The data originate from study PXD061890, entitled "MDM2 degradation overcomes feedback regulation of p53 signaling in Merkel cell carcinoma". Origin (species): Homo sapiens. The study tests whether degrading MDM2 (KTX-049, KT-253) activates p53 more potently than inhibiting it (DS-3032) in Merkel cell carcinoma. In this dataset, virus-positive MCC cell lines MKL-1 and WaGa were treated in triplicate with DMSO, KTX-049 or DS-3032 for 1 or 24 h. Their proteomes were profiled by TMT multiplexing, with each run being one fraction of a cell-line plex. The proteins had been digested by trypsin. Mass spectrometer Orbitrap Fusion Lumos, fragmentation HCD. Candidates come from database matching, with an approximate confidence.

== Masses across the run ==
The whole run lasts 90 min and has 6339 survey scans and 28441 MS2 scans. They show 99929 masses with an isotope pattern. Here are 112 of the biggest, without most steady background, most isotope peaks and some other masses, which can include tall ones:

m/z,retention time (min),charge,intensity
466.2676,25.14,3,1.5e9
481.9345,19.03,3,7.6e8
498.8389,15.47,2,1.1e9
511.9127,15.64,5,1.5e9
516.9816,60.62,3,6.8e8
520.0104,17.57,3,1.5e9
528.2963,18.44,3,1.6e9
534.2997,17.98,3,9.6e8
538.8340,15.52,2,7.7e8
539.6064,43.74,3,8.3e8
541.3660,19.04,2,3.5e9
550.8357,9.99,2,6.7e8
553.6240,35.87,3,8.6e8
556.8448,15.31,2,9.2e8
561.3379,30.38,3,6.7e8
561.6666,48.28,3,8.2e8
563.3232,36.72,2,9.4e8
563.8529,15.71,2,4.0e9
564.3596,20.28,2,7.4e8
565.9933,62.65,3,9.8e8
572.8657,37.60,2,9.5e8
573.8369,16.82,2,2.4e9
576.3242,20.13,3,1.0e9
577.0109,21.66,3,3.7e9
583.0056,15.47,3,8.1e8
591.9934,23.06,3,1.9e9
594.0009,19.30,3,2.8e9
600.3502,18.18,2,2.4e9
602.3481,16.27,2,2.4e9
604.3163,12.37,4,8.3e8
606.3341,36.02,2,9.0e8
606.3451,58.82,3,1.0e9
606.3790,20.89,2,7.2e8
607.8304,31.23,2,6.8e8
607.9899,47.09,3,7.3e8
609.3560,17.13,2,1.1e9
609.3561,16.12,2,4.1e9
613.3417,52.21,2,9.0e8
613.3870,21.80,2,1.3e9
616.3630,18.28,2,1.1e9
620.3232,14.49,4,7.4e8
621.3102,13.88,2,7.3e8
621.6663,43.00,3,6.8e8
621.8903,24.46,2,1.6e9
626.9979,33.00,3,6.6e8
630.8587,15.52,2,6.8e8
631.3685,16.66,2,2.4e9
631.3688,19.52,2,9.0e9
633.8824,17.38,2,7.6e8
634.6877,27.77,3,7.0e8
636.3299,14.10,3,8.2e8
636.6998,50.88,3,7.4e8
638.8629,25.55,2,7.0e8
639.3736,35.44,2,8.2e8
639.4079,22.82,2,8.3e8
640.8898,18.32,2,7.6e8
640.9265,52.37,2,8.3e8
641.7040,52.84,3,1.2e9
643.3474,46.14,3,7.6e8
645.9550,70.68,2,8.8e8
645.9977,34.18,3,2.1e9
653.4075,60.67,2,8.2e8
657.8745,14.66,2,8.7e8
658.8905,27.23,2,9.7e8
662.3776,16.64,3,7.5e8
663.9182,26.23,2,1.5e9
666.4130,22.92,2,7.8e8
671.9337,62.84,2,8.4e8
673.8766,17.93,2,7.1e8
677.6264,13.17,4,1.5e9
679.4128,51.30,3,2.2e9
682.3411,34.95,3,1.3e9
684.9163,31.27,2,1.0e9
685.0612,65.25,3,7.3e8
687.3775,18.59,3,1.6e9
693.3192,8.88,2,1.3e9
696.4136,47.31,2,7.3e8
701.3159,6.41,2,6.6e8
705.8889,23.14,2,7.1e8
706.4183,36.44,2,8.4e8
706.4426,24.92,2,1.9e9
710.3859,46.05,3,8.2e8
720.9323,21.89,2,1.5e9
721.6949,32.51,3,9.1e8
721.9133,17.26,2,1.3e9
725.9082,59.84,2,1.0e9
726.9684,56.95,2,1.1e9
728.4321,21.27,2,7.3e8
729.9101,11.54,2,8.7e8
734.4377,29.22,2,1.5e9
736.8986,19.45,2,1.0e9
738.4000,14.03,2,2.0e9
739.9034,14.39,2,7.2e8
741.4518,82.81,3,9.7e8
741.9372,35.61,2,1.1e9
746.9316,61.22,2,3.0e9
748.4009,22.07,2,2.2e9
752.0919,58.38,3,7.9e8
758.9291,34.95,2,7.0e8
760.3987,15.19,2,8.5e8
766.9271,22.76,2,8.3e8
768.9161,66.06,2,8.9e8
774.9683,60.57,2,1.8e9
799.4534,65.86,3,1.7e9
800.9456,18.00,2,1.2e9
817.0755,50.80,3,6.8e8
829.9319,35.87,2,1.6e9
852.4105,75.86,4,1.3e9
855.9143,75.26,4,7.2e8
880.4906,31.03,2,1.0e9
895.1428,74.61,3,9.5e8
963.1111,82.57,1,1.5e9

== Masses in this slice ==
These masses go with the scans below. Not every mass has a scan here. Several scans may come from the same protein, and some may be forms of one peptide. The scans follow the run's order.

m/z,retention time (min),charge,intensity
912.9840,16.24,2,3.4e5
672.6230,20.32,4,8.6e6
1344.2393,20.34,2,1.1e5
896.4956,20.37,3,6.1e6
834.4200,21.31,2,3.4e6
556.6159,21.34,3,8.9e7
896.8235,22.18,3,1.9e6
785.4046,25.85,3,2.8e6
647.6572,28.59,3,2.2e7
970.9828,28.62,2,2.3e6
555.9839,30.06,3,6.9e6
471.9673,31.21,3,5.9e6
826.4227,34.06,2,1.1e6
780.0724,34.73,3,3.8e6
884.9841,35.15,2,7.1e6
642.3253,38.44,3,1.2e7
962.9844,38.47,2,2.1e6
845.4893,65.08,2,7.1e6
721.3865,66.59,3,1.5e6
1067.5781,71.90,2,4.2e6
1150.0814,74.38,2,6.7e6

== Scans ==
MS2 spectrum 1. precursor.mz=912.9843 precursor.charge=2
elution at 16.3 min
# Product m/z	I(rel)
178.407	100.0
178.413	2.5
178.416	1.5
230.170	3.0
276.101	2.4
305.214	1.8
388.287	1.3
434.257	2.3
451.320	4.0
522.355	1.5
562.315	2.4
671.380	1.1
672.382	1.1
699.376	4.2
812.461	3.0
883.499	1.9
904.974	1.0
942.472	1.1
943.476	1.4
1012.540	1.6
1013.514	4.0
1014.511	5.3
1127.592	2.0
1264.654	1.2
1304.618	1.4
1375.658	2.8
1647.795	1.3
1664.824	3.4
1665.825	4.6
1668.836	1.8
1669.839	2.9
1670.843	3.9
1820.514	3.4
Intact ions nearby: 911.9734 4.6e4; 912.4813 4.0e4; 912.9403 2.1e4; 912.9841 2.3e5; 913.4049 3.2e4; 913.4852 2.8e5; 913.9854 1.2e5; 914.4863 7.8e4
Identified fragments: 699.38 (b3), 451.32 (y1), 1013.51 (y6), 812.46 (b4), 562.32 (b2), 434.26 (b1), 883.50 (b5), 305.21 (whole tag), 1012.54 (b6), 522.36 (y2), 942.47 (y5), 671.38 (a3)
Candidate sequences:
1) [TMTpro]-EQHIAEC[Carbamidomethyl]MAK[TMTpro]: confident

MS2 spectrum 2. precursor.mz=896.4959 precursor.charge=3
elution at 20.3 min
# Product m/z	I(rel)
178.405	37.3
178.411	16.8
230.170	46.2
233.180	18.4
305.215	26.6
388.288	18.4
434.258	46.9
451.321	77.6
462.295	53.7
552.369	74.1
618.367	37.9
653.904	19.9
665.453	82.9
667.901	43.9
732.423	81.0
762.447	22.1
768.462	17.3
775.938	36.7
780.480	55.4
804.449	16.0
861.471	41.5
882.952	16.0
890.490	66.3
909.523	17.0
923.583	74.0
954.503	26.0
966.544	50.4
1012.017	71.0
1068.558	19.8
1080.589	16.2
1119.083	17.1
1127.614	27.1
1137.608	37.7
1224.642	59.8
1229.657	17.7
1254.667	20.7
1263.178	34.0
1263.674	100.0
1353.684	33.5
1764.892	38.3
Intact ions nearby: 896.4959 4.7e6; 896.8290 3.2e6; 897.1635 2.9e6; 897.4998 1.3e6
Identified fragments: 665.45 (y3), 732.42 (b9++), 451.32 (y1), 552.37 (y2), 923.58 (b3), 1012.02 (b15++), 890.49 (precursor-H2O+++), 1224.64 (y9), 780.48 (y4), 462.30 (b3++), 966.54 (y6), 434.26 (b1), 667.90 (b8++), 861.47 (b12++), 1764.89 (y15), 618.37 (b7++), 1137.61 (y8), 775.94 (b10++), 1353.68 (y10), 1127.61 (y17++), 305.22 (whole tag), 954.50 (b14++), 1068.56 (b16++), 1119.08 (b17++), 909.52 (y5), 1080.59 (y7), 882.95 (y15++), 804.45 (b11++)
Candidate sequences:
1) [TMTpro]-EGK[TMTpro]PGGTVESGNGEDLTK[TMTpro]: confident

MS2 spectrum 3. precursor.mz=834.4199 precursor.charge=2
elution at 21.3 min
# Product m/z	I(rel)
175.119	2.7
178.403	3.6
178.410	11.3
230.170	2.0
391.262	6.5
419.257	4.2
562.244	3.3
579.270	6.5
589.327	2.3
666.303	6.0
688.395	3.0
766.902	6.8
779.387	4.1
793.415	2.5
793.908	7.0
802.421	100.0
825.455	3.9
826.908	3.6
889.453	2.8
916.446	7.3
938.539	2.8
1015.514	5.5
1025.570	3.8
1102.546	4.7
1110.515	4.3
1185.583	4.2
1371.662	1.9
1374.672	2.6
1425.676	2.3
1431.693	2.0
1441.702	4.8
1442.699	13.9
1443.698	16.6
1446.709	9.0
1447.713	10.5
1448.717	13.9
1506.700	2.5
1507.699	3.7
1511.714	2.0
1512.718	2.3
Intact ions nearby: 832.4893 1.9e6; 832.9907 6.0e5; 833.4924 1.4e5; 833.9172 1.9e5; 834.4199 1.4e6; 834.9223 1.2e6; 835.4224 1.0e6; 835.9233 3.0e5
Identified fragments: 802.42 (precursor-CH4SO++), 916.45 (y7), 579.27 (y4), 391.26 (a1), 666.30 (y5), 1015.51 (y8), 1102.55 (y9), 1185.58 (y10-CH4SO), 419.26 (b1), 779.39 (y6), 825.46 (b5-CH4SO), 1025.57 (b7-CH4SO), 562.24 (y4-NH3), 688.40 (b4-CH4SO), 938.54 (b6-CH4SO), 889.45 (b5), 175.12 (y1), 589.33 (b3-CH4SO)
Candidate sequences:
1) [TMTpro]-NM[Oxidation]SVHLSPC[Carbamidomethyl]FR: confident

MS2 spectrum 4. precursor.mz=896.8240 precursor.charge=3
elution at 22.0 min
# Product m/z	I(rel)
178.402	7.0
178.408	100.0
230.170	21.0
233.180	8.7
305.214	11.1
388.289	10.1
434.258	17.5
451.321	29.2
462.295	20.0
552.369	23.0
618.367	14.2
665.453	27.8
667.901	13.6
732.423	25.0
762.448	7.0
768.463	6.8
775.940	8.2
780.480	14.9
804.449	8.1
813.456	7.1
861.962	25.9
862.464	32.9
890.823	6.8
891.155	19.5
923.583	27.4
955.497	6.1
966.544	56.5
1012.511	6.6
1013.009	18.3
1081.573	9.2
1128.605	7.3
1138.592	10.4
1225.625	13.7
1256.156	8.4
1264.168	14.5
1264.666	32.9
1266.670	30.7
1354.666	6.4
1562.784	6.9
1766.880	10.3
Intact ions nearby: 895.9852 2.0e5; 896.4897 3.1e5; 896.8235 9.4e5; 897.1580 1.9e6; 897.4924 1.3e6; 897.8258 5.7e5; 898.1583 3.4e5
Relative to scan 2, this peptide measures about 0.98 Da heavier. Shared peaks include scan 2's b9++, b10++, b11++, y1, y2, y3, y4 and y6. Shifted by that mass, divided by the ion's charge: that scan's b12++ to 861.96, b15++ to 1012.51, y7 to 1081.57, y8 to 1138.59, y9 to 1225.63.
Identified fragments: 966.54 (y6), 862.46 (b12++ 13C), 451.32 (y1), 665.45 (y3), 923.58 (b3), 861.96 (b12++), 732.42 (b9++), 552.37 (y2), 462.30 (b3++), 891.16 (precursor-NH3+++), 434.26 (b1), 780.48 (y4), 618.37 (b7++), 1225.63 (y9), 667.90 (b8++), 305.21 (whole tag), 1138.59 (y8), 1081.57 (y7), 775.94 (b10++), 804.45 (b11++), 890.82 (precursor-H2O+++), 1012.51 (b15++), 1354.67 (y10)
Candidate sequences:
1) [TMTpro]-EGK[TMTpro]PGGTVESGN[Deamidated]GEDLTK[TMTpro]: confident

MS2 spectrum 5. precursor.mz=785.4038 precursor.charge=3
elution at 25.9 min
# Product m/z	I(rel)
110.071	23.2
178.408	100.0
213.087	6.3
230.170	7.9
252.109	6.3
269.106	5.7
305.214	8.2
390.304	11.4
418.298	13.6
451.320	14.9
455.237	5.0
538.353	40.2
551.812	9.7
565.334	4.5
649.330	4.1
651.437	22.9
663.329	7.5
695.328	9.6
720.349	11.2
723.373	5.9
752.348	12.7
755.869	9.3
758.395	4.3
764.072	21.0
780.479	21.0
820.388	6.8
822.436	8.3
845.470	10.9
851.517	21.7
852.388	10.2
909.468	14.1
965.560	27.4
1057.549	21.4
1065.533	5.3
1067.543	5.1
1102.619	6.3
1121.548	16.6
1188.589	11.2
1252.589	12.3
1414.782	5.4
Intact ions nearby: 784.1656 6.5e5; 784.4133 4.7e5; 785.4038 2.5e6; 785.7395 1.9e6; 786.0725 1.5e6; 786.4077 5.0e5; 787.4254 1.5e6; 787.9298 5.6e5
Identified fragments: 538.35 (y2), 965.56 (y6), 110.07 (immonium H), 651.44 (y3), 851.52 (y5), 1057.55 (b7-CH4SO), 780.48 (y4), 764.07 (precursor-CH4SO+++), 1121.55 (b7), 451.32 (y1), 909.47 (b5), 418.30 (b1), 752.35 (b10++), 1252.59 (b8), 390.30 (a1), 1188.59 (b8-CH4SO), 845.47 (b5-CH4SO), 852.39 (b12++), 551.81 (y7++), 695.33 (b9++), 822.44 (b4), 305.21 (whole tag), 213.09 (internal PD), 252.11 (internal HN), 1102.62 (y7), 723.37 (y10++), 269.11 (internal MH), 565.33 (b2)
Candidate sequences:
1) [TMTpro]-IM[Oxidation]EQSPDMHNAEISK[TMTpro]: confident

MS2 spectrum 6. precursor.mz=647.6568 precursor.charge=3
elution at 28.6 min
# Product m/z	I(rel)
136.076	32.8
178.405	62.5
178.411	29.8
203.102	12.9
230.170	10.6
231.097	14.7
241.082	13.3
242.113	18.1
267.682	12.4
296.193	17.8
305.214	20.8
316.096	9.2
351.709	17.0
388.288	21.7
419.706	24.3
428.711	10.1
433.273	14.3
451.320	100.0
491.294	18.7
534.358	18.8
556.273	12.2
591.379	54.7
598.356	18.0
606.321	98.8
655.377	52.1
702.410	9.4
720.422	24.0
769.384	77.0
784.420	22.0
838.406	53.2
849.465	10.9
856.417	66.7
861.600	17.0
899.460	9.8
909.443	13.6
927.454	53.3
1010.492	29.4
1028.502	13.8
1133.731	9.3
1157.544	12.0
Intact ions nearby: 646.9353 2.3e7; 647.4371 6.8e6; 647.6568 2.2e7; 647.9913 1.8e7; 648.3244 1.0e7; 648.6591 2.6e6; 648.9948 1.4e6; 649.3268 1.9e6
Identified fragments: 451.32 (y1), 606.32 (b2), 769.38 (b3), 856.42 (b4), 591.38 (y3-CH4SO), 927.45 (b5), 838.41 (b4-H2O), 655.38 (y3), 136.08 (immonium Y), 1010.49 (b6-H2O), 720.42 (y4-CH4SO), 784.42 (y4), 305.21 (whole tag), 534.36 (y2-CH4SO), 491.29 (b1), 598.36 (y2), 231.10 (internal TE), 1028.50 (b6), 909.44 (b5-H2O), 203.10 (internal TE-CO), 1157.54 (b7), 849.47 (y5-CH4SO), 899.46 (a5)
Candidate sequences:
1) [TMTpro]-WDYSATEEGM[Oxidation]K[TMTpro]: confident

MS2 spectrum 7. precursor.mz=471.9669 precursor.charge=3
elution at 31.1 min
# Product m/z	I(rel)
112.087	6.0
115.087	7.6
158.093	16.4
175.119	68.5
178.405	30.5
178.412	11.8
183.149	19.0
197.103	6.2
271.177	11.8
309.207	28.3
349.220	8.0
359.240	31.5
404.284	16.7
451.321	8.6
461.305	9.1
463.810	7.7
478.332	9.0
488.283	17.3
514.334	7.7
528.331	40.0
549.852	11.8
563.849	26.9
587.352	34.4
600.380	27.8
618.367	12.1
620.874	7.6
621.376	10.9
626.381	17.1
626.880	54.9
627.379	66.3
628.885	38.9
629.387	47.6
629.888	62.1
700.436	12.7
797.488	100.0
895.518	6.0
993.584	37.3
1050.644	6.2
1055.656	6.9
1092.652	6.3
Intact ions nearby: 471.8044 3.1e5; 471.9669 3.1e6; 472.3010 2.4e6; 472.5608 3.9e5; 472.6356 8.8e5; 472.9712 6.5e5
Identified fragments: 797.49 (y7), 175.12 (y1), 528.33 (b7++), 993.58 (y9-NH3), 587.35 (y5), 359.24 (y3), 309.21 (b3++), 600.38 (b3-NH3), 563.85 (b8++), 488.28 (y4), 404.28 (b1), 158.09 (y1-NH3), 700.44 (y6), 271.18 (y2-NH3), 461.31 (b2), 349.22 (b4-NH3++), 463.81 (b6++), 1055.66 (b7), 112.09 (immonium R-NH3)
Candidate sequences:
1) [TMTpro]-VGRPIVEALR: confident

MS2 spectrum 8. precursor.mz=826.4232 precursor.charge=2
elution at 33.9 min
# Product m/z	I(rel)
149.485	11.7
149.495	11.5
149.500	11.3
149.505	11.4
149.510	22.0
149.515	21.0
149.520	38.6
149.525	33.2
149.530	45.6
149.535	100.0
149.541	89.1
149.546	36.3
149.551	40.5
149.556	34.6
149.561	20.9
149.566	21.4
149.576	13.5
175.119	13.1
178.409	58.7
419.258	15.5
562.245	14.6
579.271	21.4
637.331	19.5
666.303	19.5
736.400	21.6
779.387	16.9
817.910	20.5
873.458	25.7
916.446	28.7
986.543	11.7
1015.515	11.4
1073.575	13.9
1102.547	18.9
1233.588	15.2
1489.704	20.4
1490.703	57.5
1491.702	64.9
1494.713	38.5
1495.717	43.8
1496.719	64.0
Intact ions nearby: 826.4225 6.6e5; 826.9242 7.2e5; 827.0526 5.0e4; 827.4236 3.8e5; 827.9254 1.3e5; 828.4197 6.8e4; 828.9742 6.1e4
Relative to scan 3, the neutral mass is about 15.99 Da lighter. The peaks in common include that scan's b1, y1, y4, y5, y6, y7, y8 and y9. Moved by the same mass: that scan's b5 to 873.46.
Identified fragments: 916.45 (y7), 873.46 (b5), 736.40 (b4), 579.27 (y4), 817.91 (precursor-NH3++), 637.33 (b3), 666.30 (y5), 1102.55 (y9), 779.39 (y6), 419.26 (b1), 1233.59 (y10), 562.25 (y4-NH3), 1073.58 (b7), 175.12 (y1), 986.54 (b6), 1015.52 (y8)
Candidate sequences:
1) [TMTpro]-NMSVHLSPC[Carbamidomethyl]FR: confident

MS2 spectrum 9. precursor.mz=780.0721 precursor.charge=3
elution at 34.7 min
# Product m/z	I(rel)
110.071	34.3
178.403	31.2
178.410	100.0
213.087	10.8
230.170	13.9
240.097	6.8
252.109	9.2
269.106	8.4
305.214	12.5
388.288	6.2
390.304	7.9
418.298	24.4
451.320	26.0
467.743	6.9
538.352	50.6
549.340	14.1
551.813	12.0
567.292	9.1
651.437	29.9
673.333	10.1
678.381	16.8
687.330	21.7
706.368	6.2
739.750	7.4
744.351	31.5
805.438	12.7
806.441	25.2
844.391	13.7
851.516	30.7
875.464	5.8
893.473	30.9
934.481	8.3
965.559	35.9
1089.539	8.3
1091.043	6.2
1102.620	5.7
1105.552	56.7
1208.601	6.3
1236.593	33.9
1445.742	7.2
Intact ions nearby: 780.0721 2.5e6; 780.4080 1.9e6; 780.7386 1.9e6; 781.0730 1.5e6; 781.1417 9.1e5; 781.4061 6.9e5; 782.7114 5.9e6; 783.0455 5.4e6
Relative to scan 5, the neutral mass is about 16.00 Da lighter. The peaks in common include that scan's b1, y1, y2, y3, y5, y6, y7 and y7++. Shifted by that mass: scan 5's b2 to 549.34, b4 to 806.44, b5 to 893.47, b7 to 1105.55, b8 to 1236.59.
Identified fragments: 1105.55 (b7), 538.35 (y2), 965.56 (y6), 110.07 (immonium H), 1236.59 (b8), 744.35 (b10++), 893.47 (b5), 851.52 (y5), 651.44 (y3), 451.32 (y1), 806.44 (b4), 418.30 (b1), 687.33 (b9++), 678.38 (b3), 549.34 (b2), 844.39 (b12++), 305.21 (whole tag), 551.81 (y7++), 213.09 (internal PD), 252.11 (internal HN), 269.11 (internal MH), 390.30 (a1), 1445.74 (y10), 1208.60 (a8), 875.46 (b5-H2O), 1102.62 (y7)
Candidate sequences:
1) [TMTpro]-IMEQSPDMHNAEISK[TMTpro]: confident

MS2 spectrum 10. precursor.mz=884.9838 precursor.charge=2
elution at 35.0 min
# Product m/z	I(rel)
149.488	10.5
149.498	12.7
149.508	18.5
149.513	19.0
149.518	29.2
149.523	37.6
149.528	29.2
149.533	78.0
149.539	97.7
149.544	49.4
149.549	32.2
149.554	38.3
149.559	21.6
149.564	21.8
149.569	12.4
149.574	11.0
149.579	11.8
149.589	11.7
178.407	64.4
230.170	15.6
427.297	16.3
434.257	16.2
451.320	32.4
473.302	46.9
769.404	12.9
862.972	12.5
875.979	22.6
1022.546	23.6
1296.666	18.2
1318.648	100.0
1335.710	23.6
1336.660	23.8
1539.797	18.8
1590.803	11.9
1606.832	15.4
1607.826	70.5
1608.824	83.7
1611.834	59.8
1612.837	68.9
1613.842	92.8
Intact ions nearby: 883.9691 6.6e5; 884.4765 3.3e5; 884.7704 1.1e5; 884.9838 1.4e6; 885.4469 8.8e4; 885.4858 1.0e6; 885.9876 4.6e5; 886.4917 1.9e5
Identified fragments: no ion series assigned
Candidate sequences: no reliable match

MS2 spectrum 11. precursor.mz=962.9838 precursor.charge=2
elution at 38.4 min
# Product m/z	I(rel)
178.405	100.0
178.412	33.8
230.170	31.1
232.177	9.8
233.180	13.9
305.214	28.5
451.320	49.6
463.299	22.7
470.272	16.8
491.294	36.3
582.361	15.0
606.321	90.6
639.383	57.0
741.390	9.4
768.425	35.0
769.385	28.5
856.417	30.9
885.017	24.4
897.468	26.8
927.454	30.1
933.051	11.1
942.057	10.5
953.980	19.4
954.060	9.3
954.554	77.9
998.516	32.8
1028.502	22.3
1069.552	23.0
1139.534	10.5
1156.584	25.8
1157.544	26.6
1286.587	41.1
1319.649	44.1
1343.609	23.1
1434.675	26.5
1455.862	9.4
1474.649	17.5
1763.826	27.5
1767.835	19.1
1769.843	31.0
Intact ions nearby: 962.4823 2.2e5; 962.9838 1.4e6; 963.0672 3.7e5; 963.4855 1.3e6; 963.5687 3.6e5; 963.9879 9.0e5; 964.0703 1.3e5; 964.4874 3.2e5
Against scan 6, the neutral mass is about 16.00 Da lighter. The peaks in common include that scan's b1, b2, b3, b4, b5, b6, b7 and y1. Shifted by that mass: that scan's y2 to 582.36, y3 to 639.38, y4 to 768.43.
Identified fragments: 606.32 (b2), 639.38 (y3), 451.32 (y1), 1319.65 (y9), 1286.59 (b8), 491.29 (b1), 768.43 (y4), 998.52 (y6), 856.42 (b4), 927.45 (b5), 305.21 (whole tag), 769.39 (b3), 897.47 (y5), 1157.54 (b7), 1434.68 (y10), 1156.58 (y8), 1343.61 (b9), 1069.55 (y7), 463.30 (a1), 1028.50 (b6), 953.98 (precursor-H2O++), 1474.65 (b10), 582.36 (y2), 1139.53 (b7-H2O), 741.39 (a3)
Candidate sequences:
1) [TMTpro]-WDYSATEEGMK[TMTpro]: confident

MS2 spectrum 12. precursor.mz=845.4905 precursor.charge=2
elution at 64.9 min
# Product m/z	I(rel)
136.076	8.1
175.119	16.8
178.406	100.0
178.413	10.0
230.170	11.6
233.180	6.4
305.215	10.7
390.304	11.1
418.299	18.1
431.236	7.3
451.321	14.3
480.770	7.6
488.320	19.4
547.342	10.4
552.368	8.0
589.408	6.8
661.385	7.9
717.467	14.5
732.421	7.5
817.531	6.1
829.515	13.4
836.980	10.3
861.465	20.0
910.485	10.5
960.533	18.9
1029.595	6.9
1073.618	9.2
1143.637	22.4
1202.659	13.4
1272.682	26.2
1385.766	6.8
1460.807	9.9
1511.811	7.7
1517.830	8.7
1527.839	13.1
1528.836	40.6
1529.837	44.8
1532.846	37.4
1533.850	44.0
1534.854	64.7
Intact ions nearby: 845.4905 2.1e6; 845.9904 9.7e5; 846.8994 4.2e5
Identified fragments: 1272.68 (y11), 1143.64 (y10), 861.47 (b5), 488.32 (y4), 960.53 (b6), 418.30 (b1), 175.12 (y1), 1202.66 (b8), 829.52 (y7), 390.30 (a1), 305.22 (whole tag), 547.34 (b2), 836.98 (precursor-NH3++), 1073.62 (b7), 661.39 (b3), 732.42 (b4), 1029.60 (y9)
Candidate sequences:
1) [TMTpro]-LENAEVLELTVR: confident

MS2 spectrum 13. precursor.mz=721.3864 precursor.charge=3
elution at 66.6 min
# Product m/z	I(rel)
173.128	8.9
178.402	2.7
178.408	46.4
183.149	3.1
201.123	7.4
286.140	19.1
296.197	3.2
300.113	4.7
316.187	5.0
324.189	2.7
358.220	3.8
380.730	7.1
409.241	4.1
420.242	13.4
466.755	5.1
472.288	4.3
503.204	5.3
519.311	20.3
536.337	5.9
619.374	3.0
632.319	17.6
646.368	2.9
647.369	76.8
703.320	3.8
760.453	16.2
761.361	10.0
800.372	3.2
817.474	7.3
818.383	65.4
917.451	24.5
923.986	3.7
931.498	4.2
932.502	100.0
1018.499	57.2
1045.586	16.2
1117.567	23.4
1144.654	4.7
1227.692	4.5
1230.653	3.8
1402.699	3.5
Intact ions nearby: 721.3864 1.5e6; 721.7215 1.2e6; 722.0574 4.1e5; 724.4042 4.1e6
Identified fragments: 932.50 (b6), 647.37 (b3), 818.38 (y7), 1018.50 (y9), 917.45 (y8), 1117.57 (y10), 519.31 (b2), 286.14 (internal IGD), 632.32 (y5), 1045.59 (b7), 760.45 (b4), 420.24 (b1), 761.36 (y6), 201.12 (y2-H2O), 817.47 (b5), 503.20 (internal GEC[Carbamidomethyl]R), 316.19 (y3), 1144.65 (b8), 1227.69 (b9-H2O), 472.29 (y4), 1230.65 (y11), 923.99 (b14++), 1402.70 (y13), 800.37 (y7-H2O), 619.37 (a3)
Candidate sequences:
1) [TMTpro]-DVQIGDIVTVGEC[Carbamidomethyl]RPLS: confident

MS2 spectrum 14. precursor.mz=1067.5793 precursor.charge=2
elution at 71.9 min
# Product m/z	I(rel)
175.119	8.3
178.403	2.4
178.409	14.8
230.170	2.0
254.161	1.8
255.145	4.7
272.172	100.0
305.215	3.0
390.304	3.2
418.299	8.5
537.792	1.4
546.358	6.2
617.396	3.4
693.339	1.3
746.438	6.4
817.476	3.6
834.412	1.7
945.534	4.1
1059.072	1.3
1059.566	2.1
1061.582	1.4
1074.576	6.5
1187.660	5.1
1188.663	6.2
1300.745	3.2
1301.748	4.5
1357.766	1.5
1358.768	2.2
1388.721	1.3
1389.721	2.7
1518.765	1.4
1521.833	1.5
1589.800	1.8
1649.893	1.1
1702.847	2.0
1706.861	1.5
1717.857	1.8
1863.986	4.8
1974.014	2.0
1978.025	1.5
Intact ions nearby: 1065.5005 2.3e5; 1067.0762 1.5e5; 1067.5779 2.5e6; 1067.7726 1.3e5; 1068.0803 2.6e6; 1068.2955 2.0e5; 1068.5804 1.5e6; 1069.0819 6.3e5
Identified fragments: 272.17 (y2), 418.30 (b1), 175.12 (y1), 1074.58 (b7), 746.44 (b4), 1188.66 (b8 13C), 546.36 (b2), 1187.66 (b8), 255.15 (y2-NH3), 1301.75 (b9 13C), 945.53 (b6), 817.48 (b5), 617.40 (b3), 1300.75 (b9), 390.30 (a1), 305.22 (whole tag), 1358.77 (b10 13C), 1059.57 (precursor-NH3++ 13C), 254.16 (y2-H2O), 834.41 (y7), 1357.77 (b10), 1388.72 (y12), 1059.07 (precursor-NH3++)
Candidate sequences:
1) [TMTpro]-LQAEAQELLGYQVDPR: confident

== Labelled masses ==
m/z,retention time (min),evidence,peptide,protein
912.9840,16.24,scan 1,[TMTpro]-EQHIAEC[Carbamidomethyl]MAK[TMTpro],GADD45GIP1
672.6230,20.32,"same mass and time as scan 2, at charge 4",[TMTpro]-EGK[TMTpro]PGGTVESGNGEDLTK[TMTpro],DBR1
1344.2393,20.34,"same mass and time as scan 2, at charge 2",[TMTpro]-EGK[TMTpro]PGGTVESGNGEDLTK[TMTpro],DBR1
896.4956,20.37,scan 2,[TMTpro]-EGK[TMTpro]PGGTVESGNGEDLTK[TMTpro],DBR1
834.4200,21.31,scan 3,[TMTpro]-NM[Oxidation]SVHLSPC[Carbamidomethyl]FR,RPS11
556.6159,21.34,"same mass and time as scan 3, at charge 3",[TMTpro]-NM[Oxidation]SVHLSPC[Carbamidomethyl]FR,RPS11
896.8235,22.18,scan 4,[TMTpro]-EGK[TMTpro]PGGTVESGN[Deamidated]GEDLTK[TMTpro],DBR1
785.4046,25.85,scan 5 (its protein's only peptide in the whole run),[TMTpro]-IM[Oxidation]EQSPDMHNAEISK[TMTpro],SOX11 (or a close relative) (rests on one peptide)
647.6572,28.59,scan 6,[TMTpro]-WDYSATEEGM[Oxidation]K[TMTpro],DBR1
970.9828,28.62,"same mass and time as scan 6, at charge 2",[TMTpro]-WDYSATEEGM[Oxidation]K[TMTpro],DBR1
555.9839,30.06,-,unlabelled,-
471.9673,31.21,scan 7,[TMTpro]-VGRPIVEALR,GEMIN4
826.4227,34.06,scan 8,[TMTpro]-NMSVHLSPC[Carbamidomethyl]FR,RPS11
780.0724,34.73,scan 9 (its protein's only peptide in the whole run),[TMTpro]-IMEQSPDMHNAEISK[TMTpro],SOX11 (or a close relative) (rests on one peptide)
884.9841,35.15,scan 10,unlabelled,-
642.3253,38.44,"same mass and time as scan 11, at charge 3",[TMTpro]-WDYSATEEGMK[TMTpro],DBR1
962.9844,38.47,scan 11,[TMTpro]-WDYSATEEGMK[TMTpro],DBR1
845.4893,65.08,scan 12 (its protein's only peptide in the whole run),[TMTpro]-LENAEVLELTVR,HES6 (rests on one peptide)
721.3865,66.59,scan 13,[TMTpro]-DVQIGDIVTVGEC[Carbamidomethyl]RPLS,RPS11
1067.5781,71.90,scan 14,[TMTpro]-LQAEAQELLGYQVDPR,GADD45GIP1
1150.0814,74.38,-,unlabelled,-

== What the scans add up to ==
- Scans 1 and 14: 2 peptides of Large ribosomal subunit protein mL64 (GADD45GIP1, Q8TAE8). These scans cover residues 118-127 and 156-171 of its 222 residues.
- Scans 2, 4, 6 and 11: 2 peptides of Lariat debranching enzyme (DBR1, Q9UK59). These scans cover residues 315-325 and 490-507 of its 544 residues.
- Scans 3, 8 and 13: 2 peptides of Small ribosomal subunit protein uS17 (RPS11, P62280). These scans cover residues 108-135 of its 158 residues.